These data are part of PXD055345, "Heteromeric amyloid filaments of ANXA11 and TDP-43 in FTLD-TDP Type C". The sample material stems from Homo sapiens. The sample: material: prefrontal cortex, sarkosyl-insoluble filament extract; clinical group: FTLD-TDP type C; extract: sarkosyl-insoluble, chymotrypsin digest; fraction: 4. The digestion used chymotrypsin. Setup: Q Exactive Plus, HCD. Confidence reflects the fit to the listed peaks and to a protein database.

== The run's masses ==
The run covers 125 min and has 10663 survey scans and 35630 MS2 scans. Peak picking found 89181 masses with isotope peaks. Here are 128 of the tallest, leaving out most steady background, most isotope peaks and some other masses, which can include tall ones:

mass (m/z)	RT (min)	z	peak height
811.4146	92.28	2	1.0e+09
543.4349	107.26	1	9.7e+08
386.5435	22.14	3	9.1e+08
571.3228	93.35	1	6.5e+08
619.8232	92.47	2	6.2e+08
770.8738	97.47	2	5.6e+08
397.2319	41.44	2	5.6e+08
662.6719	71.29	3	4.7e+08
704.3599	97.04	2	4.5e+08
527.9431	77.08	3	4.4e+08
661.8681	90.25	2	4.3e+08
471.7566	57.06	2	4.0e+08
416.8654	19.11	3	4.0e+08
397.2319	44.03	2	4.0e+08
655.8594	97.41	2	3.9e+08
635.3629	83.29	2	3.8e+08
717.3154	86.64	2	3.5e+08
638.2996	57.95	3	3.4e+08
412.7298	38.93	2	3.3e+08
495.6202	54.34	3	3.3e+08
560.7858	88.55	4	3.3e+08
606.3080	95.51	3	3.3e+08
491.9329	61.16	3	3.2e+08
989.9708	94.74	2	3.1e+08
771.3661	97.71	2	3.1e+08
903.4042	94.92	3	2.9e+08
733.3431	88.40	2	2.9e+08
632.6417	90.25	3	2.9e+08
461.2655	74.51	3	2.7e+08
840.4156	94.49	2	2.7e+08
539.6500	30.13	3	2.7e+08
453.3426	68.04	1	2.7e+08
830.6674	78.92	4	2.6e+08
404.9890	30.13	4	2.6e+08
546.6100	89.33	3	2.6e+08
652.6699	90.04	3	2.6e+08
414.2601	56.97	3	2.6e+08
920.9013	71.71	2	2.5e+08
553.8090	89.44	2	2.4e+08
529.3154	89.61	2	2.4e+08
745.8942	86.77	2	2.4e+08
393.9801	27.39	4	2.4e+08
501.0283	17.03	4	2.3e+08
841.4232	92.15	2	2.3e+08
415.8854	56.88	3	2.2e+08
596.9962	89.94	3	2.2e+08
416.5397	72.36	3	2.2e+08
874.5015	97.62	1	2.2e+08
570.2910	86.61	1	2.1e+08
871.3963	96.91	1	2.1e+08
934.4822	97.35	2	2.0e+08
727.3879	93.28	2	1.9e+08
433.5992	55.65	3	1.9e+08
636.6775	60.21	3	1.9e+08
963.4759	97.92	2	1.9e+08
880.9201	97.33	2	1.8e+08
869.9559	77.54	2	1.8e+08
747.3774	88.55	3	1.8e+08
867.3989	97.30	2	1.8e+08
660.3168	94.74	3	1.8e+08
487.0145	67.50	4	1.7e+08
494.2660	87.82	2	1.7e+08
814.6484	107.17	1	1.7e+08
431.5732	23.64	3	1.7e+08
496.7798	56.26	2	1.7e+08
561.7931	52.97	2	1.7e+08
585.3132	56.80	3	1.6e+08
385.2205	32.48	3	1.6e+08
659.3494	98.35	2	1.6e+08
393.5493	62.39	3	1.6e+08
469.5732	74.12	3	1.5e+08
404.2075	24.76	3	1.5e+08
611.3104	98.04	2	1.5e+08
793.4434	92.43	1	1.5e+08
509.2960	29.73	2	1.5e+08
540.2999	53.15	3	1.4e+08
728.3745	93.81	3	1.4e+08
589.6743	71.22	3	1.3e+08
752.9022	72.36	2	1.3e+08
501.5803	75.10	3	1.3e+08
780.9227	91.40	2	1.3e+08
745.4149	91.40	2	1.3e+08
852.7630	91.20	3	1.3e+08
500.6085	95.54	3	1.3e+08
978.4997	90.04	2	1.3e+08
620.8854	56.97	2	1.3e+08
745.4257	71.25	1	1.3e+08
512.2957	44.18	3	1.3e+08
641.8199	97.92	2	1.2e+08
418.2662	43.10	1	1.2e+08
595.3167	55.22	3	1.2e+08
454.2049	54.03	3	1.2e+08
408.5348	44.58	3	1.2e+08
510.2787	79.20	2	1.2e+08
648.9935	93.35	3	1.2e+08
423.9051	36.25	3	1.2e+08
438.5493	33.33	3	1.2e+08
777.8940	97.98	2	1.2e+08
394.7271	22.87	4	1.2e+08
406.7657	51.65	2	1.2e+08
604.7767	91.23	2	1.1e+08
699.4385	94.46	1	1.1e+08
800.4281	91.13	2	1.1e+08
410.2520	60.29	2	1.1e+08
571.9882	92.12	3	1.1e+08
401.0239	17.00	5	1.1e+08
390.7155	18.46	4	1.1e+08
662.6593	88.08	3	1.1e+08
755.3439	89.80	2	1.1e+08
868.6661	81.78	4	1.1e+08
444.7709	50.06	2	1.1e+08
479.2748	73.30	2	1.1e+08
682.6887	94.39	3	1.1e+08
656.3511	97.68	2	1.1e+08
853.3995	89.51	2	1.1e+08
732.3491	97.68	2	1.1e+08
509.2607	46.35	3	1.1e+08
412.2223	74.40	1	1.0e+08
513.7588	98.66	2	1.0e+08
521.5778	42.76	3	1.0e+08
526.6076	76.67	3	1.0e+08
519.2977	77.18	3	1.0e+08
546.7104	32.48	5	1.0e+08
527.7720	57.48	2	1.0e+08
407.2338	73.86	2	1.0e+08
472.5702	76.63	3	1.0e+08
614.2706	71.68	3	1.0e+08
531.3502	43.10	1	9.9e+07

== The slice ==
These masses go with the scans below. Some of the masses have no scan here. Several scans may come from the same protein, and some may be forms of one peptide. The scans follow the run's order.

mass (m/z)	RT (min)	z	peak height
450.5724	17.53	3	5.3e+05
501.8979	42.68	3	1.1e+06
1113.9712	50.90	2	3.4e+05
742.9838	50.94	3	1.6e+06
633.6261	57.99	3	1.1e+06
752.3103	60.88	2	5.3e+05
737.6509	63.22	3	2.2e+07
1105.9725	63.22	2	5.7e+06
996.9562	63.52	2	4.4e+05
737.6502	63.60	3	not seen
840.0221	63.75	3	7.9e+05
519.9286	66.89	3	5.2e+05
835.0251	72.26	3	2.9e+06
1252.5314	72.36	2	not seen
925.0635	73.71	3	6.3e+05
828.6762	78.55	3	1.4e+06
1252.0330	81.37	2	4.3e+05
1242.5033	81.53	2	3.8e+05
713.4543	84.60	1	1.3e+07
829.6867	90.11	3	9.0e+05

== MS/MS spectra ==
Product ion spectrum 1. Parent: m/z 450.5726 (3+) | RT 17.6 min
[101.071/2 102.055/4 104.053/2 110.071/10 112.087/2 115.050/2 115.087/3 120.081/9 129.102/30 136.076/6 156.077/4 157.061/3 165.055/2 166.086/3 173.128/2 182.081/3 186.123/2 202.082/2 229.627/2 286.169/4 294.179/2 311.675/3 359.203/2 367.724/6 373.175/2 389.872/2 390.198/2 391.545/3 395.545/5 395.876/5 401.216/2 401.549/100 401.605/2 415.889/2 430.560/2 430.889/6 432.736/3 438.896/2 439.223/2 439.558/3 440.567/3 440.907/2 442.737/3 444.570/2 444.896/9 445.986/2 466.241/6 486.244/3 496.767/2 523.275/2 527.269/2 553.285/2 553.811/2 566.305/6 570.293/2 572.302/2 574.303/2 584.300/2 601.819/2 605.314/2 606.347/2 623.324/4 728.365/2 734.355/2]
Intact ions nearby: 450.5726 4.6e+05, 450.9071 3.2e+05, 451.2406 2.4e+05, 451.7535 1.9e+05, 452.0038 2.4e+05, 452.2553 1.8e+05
Putative peptide: SNRQLERSGRF (confidence 0.99)
Ion assignments:
mz,ion
101.071,Q immonium
102.055,E immonium
112.087,R-NH3 immonium
120.081,F immonium
166.086,y1
202.082,b2
311.675,y5 2+
432.736,y7 2+
442.737,b7 2+
444.570,prec-H2O 3+
444.896,prec-NH3 3+
466.241,y4
486.244,b4
496.767,y8 2+
566.305,y9-NH3 2+
584.300,b10-NH3 2+
605.314,y5-NH3
623.324,y10-NH3 2+
728.365,b6
734.355,y6-NH3

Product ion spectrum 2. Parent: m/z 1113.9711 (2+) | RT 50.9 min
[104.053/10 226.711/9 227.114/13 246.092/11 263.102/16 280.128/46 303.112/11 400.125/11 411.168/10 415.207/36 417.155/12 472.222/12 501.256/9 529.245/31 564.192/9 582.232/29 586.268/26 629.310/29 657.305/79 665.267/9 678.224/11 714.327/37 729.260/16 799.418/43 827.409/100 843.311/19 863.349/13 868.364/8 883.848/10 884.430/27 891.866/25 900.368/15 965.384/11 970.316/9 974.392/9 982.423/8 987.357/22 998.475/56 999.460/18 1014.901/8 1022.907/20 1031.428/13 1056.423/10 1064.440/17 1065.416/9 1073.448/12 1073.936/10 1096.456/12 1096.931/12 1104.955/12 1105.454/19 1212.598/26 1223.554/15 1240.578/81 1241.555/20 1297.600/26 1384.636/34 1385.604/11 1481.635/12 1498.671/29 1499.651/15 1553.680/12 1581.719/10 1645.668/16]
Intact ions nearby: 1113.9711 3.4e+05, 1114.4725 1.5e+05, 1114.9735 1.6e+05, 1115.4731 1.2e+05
Putative peptide: GNSRGGGAGLGNNQGSNM(ox)GGGMNF (confidence 0.99)
Ion assignments:
mz,ion
104.053,M immonium
246.092,MN internal
263.102,y2-NH3
280.128,y2
303.112,GMN internal
411.168,y3
415.207,b4
472.222,b5
529.245,b6
582.232,y6
586.268,b7
629.310,a8
657.305,b8
665.267,y7-CH4SO
714.327,b9
729.260,y7
799.418,a10
827.409,b10
843.311,y8
884.430,b11
900.368,b21-NH3 2+
987.357,y10
998.475,b12
1022.907,b23-NH3 2+
1031.428,b23 2+
1104.955,prec-H2O 2+
1105.454,prec-NH3 2+
1223.554,b14-NH3
1240.578,b14
1297.600,b15
1384.636,b16
1481.635,b17-NH3
1498.671,b17

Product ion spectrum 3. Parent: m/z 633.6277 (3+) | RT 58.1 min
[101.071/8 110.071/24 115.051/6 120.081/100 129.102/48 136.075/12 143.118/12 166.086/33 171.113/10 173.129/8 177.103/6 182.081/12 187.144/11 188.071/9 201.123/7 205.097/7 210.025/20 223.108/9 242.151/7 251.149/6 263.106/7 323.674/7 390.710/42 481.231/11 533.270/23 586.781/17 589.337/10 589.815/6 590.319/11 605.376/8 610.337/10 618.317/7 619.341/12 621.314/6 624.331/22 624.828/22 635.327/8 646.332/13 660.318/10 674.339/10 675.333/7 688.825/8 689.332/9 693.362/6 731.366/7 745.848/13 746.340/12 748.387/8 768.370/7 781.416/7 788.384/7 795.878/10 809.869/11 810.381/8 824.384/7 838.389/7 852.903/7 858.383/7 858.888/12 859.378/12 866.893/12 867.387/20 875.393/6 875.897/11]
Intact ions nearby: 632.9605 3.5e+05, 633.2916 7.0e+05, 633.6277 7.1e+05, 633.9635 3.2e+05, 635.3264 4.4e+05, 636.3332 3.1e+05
Putative peptide: ERSGRFGGNPGGFGNQGGF as its M+1 isotope (confidence 0.90)
Ion assignments:
mz,ion
101.071,Q immonium
120.081,F immonium
166.086,y1
205.097,y2-H2O
223.108,y2
481.231,b9 2+
586.781,b12 2+
660.318,b13 2+
688.825,b14 2+
689.332,b14 2+ 13C
745.848,b15 2+
809.869,b16 2+
838.389,b17 2+
858.383,b18-NH3 2+
858.888,b18-NH3 2+ 13C
866.893,b18 2+
867.387,b18 2+ 13C

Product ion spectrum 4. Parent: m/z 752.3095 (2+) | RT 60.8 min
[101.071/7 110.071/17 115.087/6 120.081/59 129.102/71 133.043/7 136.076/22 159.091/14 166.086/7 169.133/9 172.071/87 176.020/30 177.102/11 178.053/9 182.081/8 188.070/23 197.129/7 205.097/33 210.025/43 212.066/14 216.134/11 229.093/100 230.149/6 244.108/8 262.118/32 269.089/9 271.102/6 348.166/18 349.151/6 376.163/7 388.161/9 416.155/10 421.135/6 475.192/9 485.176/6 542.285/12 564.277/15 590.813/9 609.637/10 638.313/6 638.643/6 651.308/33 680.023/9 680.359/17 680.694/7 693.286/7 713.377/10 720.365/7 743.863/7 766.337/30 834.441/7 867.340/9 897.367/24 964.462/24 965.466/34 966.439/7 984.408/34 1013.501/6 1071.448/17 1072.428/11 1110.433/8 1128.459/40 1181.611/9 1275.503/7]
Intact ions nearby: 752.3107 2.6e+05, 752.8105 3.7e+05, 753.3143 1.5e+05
Putative peptide: NGGFGSSMDSKSSGW (confidence 0.99)
Ion assignments:
mz,ion
120.081,F immonium
159.091,W immonium
172.071,b2
205.097,y1
212.066,b3-NH3
216.134,SK internal
229.093,b3
244.108,y2-H2O
262.118,y2
348.166,a4
349.151,y3
376.163,b4
416.155,b5-NH3
421.135,SSMD internal
564.277,y5
651.308,y6
766.337,y7
984.408,y9
1071.448,y10
1128.459,y11

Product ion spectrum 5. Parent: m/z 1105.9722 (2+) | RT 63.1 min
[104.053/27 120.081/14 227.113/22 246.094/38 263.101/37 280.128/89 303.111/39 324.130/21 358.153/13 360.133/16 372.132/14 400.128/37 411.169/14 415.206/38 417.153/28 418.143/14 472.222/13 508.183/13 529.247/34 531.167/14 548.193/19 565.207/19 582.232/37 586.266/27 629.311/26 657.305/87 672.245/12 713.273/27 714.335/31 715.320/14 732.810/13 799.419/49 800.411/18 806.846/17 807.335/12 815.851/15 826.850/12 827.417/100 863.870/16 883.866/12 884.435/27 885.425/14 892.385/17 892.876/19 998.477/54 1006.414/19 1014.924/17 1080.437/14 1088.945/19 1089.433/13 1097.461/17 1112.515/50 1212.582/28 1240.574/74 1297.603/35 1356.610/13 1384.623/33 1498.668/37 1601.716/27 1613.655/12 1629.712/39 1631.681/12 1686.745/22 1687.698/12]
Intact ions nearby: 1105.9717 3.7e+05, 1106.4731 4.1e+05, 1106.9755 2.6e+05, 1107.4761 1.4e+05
Against scan 2, the neutral mass is about 16.00 Da lighter. Shared peaks include scan 2's b12, b14, b15, b16, b17, y2, y3 and y6. Moved by the same mass: scan 2's y7 to 713.273.
Putative peptide: GNSRGGGAGLGNNQGSNMGGGMNF (confidence 0.99)
Ion assignments:
mz,ion
104.053,M immonium
120.081,F immonium
263.101,y2-NH3
280.128,y2
303.111,NMG internal
360.133,NMGG internal
411.169,y3
415.206,b4
472.222,b5
508.183,y5-NH3
529.247,b6
565.207,y6-NH3
582.232,y6
586.266,b7
629.311,a8
657.305,b8
713.273,y7
714.335,b9
799.419,a10
806.846,b18-NH3 2+
827.417,b10
863.870,b20-NH3 2+
884.435,b11
892.385,b21-NH3 2+
998.477,b12
1014.924,b23-NH3 2+
1097.461,prec-NH3 2+
1112.515,b13
1212.582,a14
1240.574,b14
1297.603,b15
1384.623,b16
1498.668,b17
1601.716,a18
1629.712,b18
1686.745,b19

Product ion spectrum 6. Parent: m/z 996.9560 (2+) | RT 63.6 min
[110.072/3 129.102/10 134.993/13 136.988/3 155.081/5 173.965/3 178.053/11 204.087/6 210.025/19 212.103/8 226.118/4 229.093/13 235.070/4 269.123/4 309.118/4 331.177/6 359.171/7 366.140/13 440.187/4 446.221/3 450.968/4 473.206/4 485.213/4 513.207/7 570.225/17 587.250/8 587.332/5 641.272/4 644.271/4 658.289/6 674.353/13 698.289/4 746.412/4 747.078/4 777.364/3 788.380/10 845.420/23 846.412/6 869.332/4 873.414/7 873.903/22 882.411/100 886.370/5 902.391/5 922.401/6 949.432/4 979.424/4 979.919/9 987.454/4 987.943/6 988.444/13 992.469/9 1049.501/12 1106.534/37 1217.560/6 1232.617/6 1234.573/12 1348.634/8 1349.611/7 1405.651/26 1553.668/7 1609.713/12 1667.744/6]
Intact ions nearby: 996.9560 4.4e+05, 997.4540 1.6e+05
Putative peptide: GGNPGGFGNQGGFGNSRGGGAGL as its M+1 isotope (confidence 0.99)
Ion assignments:
mz,ion
155.081,PG internal
212.103,NP internal
229.093,b3
269.123,GNP internal
309.118,b4-NH3
359.171,PGGF internal
366.140,b5-NH3
440.187,b6
570.225,b7-NH3
587.250,b7
587.332,y7
644.271,b8
674.353,y8
845.420,y10
873.414,y20-H2O 2+
873.903,y20-NH3 2+
882.411,y20 2+
886.370,b10
902.391,b21 2+
922.401,b22-NH3 2+
987.454,prec-H2O 2+
987.943,prec-NH3 2+
988.444,prec-NH3 2+ 13C
1049.501,y12
1106.534,y13
1217.560,y14-NH3
1234.573,y14
1348.634,y15
1405.651,y16

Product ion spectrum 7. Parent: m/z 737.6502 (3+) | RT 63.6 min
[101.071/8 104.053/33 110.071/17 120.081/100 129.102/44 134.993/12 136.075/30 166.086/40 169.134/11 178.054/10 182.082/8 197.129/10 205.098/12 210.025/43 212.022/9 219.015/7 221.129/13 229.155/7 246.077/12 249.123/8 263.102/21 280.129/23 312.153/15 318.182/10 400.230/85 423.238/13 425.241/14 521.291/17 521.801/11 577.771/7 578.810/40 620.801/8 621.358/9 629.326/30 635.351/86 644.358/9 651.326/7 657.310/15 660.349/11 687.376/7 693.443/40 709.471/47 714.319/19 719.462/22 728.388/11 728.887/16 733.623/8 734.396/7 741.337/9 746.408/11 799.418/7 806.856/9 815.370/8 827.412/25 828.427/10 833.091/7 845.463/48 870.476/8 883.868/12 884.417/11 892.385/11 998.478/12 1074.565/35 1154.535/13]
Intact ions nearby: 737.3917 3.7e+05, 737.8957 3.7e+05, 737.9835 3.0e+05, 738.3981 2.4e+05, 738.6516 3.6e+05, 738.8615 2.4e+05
The same neutral mass as scan 5, at another charge. Shared peaks include that scan's b8, b9, b10, b11, b12 and y2.
Putative peptide: GNSRGGGAGLGNNQGSNMGGGMNF (confidence 0.90)
Ion assignments:
mz,ion
101.071,Q immonium
104.053,M immonium
120.081,F immonium
166.086,y1
263.102,y2-NH3
280.129,y2
620.801,b14 2+
657.310,b8
714.319,b9
741.337,b17-NH3 2+
799.418,a10
806.856,b18-NH3 2+
815.370,b18 2+
827.412,b10
884.417,b11
892.385,b21-NH3 2+
998.478,b12
Apparently also in the isolation window: RKDPYGKPVDIW, charge 2, m/z 737.39; its peaks: y1 205.098, y2 318.182, b3 400.230, y5 629.326, b5 660.349, b7 845.463, y9 1074.565

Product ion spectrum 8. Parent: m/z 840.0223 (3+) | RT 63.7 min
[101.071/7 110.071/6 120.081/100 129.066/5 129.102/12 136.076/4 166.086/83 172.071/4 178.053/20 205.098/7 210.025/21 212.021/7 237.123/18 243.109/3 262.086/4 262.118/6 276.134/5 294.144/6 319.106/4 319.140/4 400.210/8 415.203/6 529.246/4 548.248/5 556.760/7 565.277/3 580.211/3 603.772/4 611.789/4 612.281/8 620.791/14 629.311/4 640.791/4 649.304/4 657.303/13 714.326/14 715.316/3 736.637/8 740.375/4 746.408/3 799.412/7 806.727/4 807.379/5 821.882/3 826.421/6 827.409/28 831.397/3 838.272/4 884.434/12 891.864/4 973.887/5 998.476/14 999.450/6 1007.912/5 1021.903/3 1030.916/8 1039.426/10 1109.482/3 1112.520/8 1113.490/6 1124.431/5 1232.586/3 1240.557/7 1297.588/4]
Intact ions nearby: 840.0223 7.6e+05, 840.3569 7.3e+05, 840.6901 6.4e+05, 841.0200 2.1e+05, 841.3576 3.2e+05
Compared with scan 2, the neutral mass is about 291.12 Da heavier. Shared peaks include scan 2's b4, b6, b8, b9, b10, b11, b12 and b15.
Putative peptide: GNSRGGGAGLGNNQGSNM(ox)GGGM(ox)NFGAF (confidence 0.99)
Ion assignments:
mz,ion
101.071,Q immonium
120.081,F immonium
129.066,GA internal
166.086,y1
172.071,b2
205.098,FG internal
237.123,y2
243.109,NQ internal
262.086,NM(ox) internal
262.118,NF internal
276.134,y3-H2O
294.144,y3
319.106,NM(ox)G internal
319.140,NFG internal
415.203,b4
529.246,b6
548.248,b13-NH3 2+
556.760,b13 2+
611.789,b14-H2O 2+
612.281,b14-NH3 2+
620.791,b14 2+
629.311,a8
640.791,b15-NH3 2+
649.304,b15 2+
657.303,b8
714.326,b9
799.412,a10
827.409,b10
884.434,b11
973.887,b22-NH3 2+
998.476,b12
1030.916,b23-NH3 2+
1039.426,b23 2+
1112.520,b13
1297.588,b15

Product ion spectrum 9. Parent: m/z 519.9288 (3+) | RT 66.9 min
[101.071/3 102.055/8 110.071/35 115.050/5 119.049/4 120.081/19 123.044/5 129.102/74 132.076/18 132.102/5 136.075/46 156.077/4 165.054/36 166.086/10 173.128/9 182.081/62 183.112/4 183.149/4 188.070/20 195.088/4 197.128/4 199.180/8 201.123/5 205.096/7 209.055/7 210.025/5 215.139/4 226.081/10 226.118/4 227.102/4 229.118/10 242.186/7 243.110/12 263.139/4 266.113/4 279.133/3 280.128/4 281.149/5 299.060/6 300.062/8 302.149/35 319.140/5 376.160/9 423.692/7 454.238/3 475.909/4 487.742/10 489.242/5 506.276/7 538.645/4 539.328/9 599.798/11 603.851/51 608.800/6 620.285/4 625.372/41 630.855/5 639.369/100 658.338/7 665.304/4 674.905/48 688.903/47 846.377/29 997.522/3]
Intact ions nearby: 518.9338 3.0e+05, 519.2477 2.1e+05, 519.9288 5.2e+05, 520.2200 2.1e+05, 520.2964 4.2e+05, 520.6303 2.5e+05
Putative peptide: NQVEIKPEMIGHY (confidence 0.99)
Ion assignments:
mz,ion
101.071,Q immonium
102.055,E immonium
110.071,H immonium
136.075,Y immonium
182.081,y1
226.081,b2-NH3
243.110,b2
319.140,y2
376.160,y3
423.692,y7 2+
487.742,y8 2+
489.242,y4
599.798,y10-H2O 2+
608.800,y10 2+
620.285,y5
658.338,y11 2+
665.304,PEMIGH internal
846.377,y7

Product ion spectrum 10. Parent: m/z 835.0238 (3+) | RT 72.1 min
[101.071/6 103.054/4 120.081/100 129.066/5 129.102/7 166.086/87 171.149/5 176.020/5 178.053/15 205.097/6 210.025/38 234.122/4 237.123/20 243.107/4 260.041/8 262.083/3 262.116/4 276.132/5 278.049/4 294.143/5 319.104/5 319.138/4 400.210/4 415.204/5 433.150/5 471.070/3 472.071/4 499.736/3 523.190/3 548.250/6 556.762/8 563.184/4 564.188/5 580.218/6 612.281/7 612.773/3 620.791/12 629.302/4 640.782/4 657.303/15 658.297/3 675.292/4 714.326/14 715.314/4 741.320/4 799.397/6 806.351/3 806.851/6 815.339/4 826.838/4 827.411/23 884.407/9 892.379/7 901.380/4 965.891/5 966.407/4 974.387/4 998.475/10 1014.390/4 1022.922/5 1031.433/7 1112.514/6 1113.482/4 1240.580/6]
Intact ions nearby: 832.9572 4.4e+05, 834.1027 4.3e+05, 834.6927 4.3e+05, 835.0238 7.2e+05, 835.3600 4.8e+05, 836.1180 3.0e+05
Putative peptide: GNSRGGGAGLGNNQGSNM(ox)GGGMNFGAF as its M+1 isotope (confidence 0.45); GNSRGGGAGLGNNQGSNMGGGM(ox)NFGAF as its M+1 isotope (confidence 0.40)
Ion assignments (best match):
mz,ion
101.071,Q immonium
120.081,F immonium
129.066,GA internal
166.086,y1
205.097,FG internal
234.122,NF-CO internal
237.123,y2
243.107,NQ internal
262.083,NM(ox) internal
262.116,NF internal
276.132,y3-H2O
294.143,y3
319.104,NM(ox)G internal
319.138,NFG internal
415.204,b4
499.736,b12 2+
548.250,b13-NH3 2+
556.762,b13 2+
612.281,b14-NH3 2+
620.791,b14 2+
640.782,b15-NH3 2+
657.303,b8
714.326,b9
741.320,b17-NH3 2+
827.411,b10
965.891,b22-NH3 2+
998.475,b12
1022.922,b23-NH3 2+
1031.433,b23 2+
1112.514,b13
1113.482,y24-H2O 2+
1240.580,b14

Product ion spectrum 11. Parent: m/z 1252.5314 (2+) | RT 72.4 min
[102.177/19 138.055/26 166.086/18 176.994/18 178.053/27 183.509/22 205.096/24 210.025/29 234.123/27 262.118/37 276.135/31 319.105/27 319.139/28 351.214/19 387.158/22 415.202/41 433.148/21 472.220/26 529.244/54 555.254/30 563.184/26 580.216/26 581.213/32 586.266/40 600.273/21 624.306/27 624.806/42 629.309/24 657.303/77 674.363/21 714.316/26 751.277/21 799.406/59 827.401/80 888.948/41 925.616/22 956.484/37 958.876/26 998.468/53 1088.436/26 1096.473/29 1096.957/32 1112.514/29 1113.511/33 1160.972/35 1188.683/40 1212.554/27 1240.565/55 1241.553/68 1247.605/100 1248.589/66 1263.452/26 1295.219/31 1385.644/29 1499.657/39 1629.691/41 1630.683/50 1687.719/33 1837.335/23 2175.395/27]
Putative peptide: GNSRGGGAGLGNNQGSN(deam)MGGGM(ox)NFGAF as its M+1 isotope (confidence 0.60); GNSRGGGAGLGNN(deam)QGSNMGGGM(ox)NFGAF as its M+1 isotope (confidence 0.20); GNSRGGGAGLGNNQ(deam)GSNMGGGM(ox)NFGAF as its M+1 isotope (confidence 0.10)
Ion assignments (best match):
mz,ion
166.086,y1
276.135,y3-H2O
319.105,GM(ox)N internal
319.139,NFG internal
387.158,NQGS internal
415.202,b4
472.220,b5
529.244,b6
555.254,y5
586.266,b7
629.309,a8
657.303,b8
714.316,b9
799.406,a10
827.401,b10
998.468,b12
1096.957,b24-NH3 2+
1112.514,b13
1113.511,b13 13C
1160.972,b26-NH3 2+
1240.565,b14
1263.452,y13
1499.657,b17
1630.683,b18
1687.719,b19

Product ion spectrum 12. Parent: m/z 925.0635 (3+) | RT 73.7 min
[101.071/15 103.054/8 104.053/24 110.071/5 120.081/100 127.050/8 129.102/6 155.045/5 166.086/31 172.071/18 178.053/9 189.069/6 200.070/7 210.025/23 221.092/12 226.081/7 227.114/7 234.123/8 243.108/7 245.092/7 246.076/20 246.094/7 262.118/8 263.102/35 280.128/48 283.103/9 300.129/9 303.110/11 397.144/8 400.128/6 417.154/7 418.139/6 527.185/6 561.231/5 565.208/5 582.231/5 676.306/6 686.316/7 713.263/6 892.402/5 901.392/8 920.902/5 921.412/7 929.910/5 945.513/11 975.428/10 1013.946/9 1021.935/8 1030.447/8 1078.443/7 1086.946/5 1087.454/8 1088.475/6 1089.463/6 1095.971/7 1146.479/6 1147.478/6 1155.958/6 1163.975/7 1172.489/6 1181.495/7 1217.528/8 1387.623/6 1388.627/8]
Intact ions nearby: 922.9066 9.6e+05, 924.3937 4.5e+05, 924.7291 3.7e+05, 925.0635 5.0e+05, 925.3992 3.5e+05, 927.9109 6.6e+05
Putative peptide: GNQGGFGNSRGGGAGLGN(deam)NQGSNMGGGMNF as its M+1 isotope (confidence 0.40); GNQGGFGNSRGGGAGLGNN(deam)QGSNMGGGMNF as its M+1 isotope (confidence 0.30); GNQGGFGNSRGGGAGLGNNQGSNMGGGMNF as its M+2 isotope (confidence 0.10); GNQGGFGNSRGGGAGLGNNQ(deam)GSNMGGGMNF as its M+1 isotope (confidence 0.10)
Ion assignments (best match):
mz,ion
101.071,Q immonium
104.053,M immonium
120.081,F immonium
155.045,b2-NH3
166.086,y1
172.071,b2
189.069,MG internal
243.108,NQ internal
262.118,y2-H2O
263.102,y2-NH3
280.128,y2
283.103,b3-NH3
300.129,b3
303.110,NMG internal
397.144,b5-NH3
561.231,b6
565.208,y6-NH3
582.231,y6
713.263,y7
892.402,b20-H2O 2+
901.392,b20 2+
920.902,b21-H2O 2+
921.412,b21-NH3 2+
929.910,b21 2+
975.428,b10
1021.935,b23-NH3 2+
1030.447,b23 2+
1086.946,b24-H2O 2+
1087.454,b24-NH3 2+
1089.463,b12
1095.971,b24 2+
1146.479,b13
1147.478,b13 13C
1172.489,b27-H2O 2+
1181.495,b27 2+
1217.528,b14
1387.623,b16
1388.627,b16 13C

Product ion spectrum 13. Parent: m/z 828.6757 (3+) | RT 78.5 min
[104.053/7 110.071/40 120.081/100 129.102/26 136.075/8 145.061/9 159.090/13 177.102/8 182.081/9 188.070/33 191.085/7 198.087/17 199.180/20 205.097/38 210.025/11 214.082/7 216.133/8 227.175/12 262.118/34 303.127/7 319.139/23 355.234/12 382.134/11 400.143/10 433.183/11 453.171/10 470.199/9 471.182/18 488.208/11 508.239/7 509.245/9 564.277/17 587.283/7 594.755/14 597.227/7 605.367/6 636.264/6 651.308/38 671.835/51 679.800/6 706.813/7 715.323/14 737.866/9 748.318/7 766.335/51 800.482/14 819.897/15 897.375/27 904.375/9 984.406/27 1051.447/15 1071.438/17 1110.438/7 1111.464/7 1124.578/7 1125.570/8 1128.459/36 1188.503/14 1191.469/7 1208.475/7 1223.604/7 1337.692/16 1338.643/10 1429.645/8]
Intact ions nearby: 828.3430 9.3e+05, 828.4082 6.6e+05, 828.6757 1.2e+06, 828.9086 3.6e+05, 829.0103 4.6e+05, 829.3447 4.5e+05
Putative peptide: GSASNAGSGSGFNGGFGSSMDSKSSGW as its M+1 isotope (confidence 0.90); GSASNAGSGSGFN(deam)GGFGSSMDSKSSGW (confidence 0.10)
Ion assignments (best match):
mz,ion
104.053,M immonium
120.081,F immonium
145.061,b2
159.090,W immonium
198.087,b3-H2O
205.097,y1
216.133,SK internal
262.118,y2
303.127,b4
319.139,GFN internal
400.143,b5-NH3
470.199,b6-H2O
471.182,b6-NH3
488.208,b6
564.277,y5
651.308,y6
748.318,y7-H2O
766.335,y7
897.375,y8
984.406,y9
1071.438,y10
1128.459,y11
1191.469,b15-NH3

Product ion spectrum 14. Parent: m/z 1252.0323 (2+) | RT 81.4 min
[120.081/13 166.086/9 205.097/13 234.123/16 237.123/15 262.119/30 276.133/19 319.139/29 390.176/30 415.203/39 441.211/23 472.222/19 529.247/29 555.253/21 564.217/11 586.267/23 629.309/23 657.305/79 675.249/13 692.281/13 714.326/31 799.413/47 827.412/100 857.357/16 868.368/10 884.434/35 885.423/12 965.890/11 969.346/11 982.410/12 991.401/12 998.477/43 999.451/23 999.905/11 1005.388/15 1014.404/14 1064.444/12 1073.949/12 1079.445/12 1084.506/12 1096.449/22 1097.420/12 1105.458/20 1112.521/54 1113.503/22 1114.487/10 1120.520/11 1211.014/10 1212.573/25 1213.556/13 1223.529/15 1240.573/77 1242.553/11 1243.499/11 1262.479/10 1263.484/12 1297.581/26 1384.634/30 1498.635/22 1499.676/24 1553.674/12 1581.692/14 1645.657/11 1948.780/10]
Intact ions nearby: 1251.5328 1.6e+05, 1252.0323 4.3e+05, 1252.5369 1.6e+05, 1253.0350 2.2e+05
Compared with scan 8, this peptide measures about 15.00 Da lighter. Recurring here: scan 8's b9, b10, b11, b12, b13, b15, y1 and y2.
Putative peptide: GNSRGGGAGLGNNQGSN(deam)M(ox)GGGMNFGAF (confidence 0.90)
Ion assignments:
mz,ion
120.081,F immonium
166.086,y1
205.097,FG internal
234.123,NF-CO internal
237.123,y2
262.119,NF internal
276.133,y3-H2O
319.139,NFG internal
390.176,NFGA internal
415.203,b4
441.211,y4
472.222,b5
529.247,b6
555.253,y5
586.267,b7
629.309,a8
657.305,b8
714.326,b9
799.413,a10
827.412,b10
857.357,y9
884.434,b11
965.890,b22-H2O 2+
998.477,b12
1096.449,b24-H2O 2+
1105.458,b24 2+
1112.521,b13
1212.573,a14
1223.529,y26 2+
1240.573,b14
1243.499,prec-NH3 2+
1263.484,y13
1297.581,b15
1384.634,b16
1499.676,b17
1948.780,b22

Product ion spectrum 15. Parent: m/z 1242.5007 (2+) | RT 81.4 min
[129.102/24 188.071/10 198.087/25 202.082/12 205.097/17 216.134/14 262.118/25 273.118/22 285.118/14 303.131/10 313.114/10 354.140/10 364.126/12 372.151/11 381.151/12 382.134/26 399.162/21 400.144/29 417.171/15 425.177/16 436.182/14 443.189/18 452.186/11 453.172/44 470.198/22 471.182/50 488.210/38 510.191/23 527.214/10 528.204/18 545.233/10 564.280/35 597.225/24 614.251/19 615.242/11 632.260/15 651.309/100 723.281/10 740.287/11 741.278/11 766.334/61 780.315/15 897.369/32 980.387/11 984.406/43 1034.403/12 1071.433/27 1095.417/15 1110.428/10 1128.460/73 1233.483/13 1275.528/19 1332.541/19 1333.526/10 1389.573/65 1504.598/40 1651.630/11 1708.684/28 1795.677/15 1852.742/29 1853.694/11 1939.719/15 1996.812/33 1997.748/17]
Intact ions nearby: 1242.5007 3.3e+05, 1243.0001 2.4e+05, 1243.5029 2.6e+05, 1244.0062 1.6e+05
Compared with scan 4, this peptide measures about 980.38 Da heavier. Shared peaks include scan 4's y1, y2, y5, y6, y7, y9, y10 and y11.
Putative peptide: GSASNAGSGSGFN(deam)GGFGSSMDSKSSGW (confidence 0.99)
Ion assignments:
mz,ion
198.087,b3-H2O
202.082,SN internal
205.097,y1
216.134,SK internal
262.118,y2
273.118,ASN internal
285.118,b4-H2O
303.131,b4
399.162,b5-H2O
400.144,b5-NH3
417.171,b5
436.182,y4
470.198,b6-H2O
471.182,b6-NH3
488.210,b6
527.214,b7-H2O
528.204,b7-NH3
545.233,b7
564.280,y5
614.251,b8-H2O
615.242,b8-NH3
632.260,b8
651.309,y6
766.334,y7
897.369,y8
984.406,y9
1071.433,y10
1128.460,y11
1233.483,prec-H2O 2+
1275.528,y12
1332.541,y13
1389.573,y14
1504.598,y15
1708.684,y17
1852.742,y19
1996.812,y21

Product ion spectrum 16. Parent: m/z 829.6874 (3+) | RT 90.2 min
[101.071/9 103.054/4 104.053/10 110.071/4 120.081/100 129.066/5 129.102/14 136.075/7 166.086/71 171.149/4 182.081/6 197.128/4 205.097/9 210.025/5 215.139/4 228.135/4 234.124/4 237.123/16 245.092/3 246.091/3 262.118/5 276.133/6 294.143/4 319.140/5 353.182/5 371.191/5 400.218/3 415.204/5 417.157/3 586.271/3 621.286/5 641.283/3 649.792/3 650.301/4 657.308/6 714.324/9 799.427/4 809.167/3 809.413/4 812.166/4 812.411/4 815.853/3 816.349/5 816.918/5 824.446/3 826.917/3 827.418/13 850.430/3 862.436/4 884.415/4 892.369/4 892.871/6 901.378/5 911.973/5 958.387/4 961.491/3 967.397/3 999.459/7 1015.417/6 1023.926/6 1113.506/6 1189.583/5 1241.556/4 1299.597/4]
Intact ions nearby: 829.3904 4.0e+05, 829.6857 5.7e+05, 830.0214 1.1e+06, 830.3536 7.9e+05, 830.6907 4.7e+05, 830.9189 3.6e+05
Relative to scan 14, the neutral mass is about 16.01 Da lighter. The peaks in common include scan 14's b4, b7, b8, b9, b10, y1 and y2.
Putative peptide: GNSRGGGAGLGN(deam)NQGSNMGGGMNFGAF (confidence 0.90)
Ion assignments:
mz,ion
101.071,Q immonium
104.053,M immonium
120.081,F immonium
129.066,GA internal
166.086,y1
205.097,FG internal
228.135,GLG internal
234.124,NF-CO internal
237.123,y2
246.091,NM internal
262.118,NF internal
276.133,y3-H2O
294.143,y3
319.140,NFG internal
415.204,b4
586.271,b7
621.286,b14 2+
641.283,b15-NH3 2+
649.792,b15 2+
657.308,b8
714.324,b9
809.413,b10-H2O
815.853,b18 2+
816.349,b18 2+ 13C
827.418,b10
892.369,b21-H2O 2+
892.871,b21-NH3 2+
901.378,b21 2+
958.387,b22-NH3 2+
999.459,b12
1015.417,b23-NH3 2+
1023.926,b23 2+
1113.506,b13
1241.556,b14

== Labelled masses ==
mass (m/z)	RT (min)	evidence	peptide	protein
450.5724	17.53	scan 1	SNRQLERSGRF	TARDBP
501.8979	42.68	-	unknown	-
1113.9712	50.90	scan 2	GNSRGGGAGLGNNQGSNM(ox)GGGMNF	TARDBP
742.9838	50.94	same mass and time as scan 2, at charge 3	GNSRGGGAGLGNNQGSNM(ox)GGGMNF	TARDBP
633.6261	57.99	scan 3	ERSGRFGGNPGGFGNQGGF as its M+1 isotope	TARDBP
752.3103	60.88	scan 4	NGGFGSSMDSKSSGW	TARDBP
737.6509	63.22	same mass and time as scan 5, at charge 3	GNSRGGGAGLGNNQGSNMGGGMNF	TARDBP
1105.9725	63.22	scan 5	GNSRGGGAGLGNNQGSNMGGGMNF	TARDBP
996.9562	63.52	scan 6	GGNPGGFGNQGGFGNSRGGGAGL as its M+1 isotope	TARDBP
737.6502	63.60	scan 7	GNSRGGGAGLGNNQGSNMGGGMNF	TARDBP
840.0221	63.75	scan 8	GNSRGGGAGLGNNQGSNM(ox)GGGM(ox)NFGAF	TARDBP
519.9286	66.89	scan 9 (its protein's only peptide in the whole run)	NQVEIKPEMIGHY	RPS15 (rests on one peptide)
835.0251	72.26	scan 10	GNSRGGGAGLGNNQGSNM(ox)GGGMNFGAF as its M+1 isotope (site uncertain)	TARDBP
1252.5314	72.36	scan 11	GNSRGGGAGLGNNQGSN(deam)MGGGM(ox)NFGAF as its M+1 isotope (uncertain)	TARDBP
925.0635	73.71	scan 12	GNQGGFGNSRGGGAGLGN(deam)NQGSNMGGGMNF as its M+1 isotope (uncertain)	TARDBP
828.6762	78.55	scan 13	GSASNAGSGSGFNGGFGSSMDSKSSGW as its M+1 isotope	TARDBP
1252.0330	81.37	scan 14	GNSRGGGAGLGNNQGSN(deam)M(ox)GGGMNFGAF	TARDBP
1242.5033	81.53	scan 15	GSASNAGSGSGFN(deam)GGFGSSMDSKSSGW	TARDBP
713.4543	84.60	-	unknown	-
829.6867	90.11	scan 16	GNSRGGGAGLGN(deam)NQGSNMGGGMNFGAF	TARDBP

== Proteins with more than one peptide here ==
- Scans 1, 2, 3, 4, 5, 6, 7, 8, 10, 11, 12, 13, 14, 15 and 16: 8 peptides of TAR DNA-binding protein 43 (TARDBP, Q13148). These scans cover residues 266-316 and 386-412 of its 414 residues.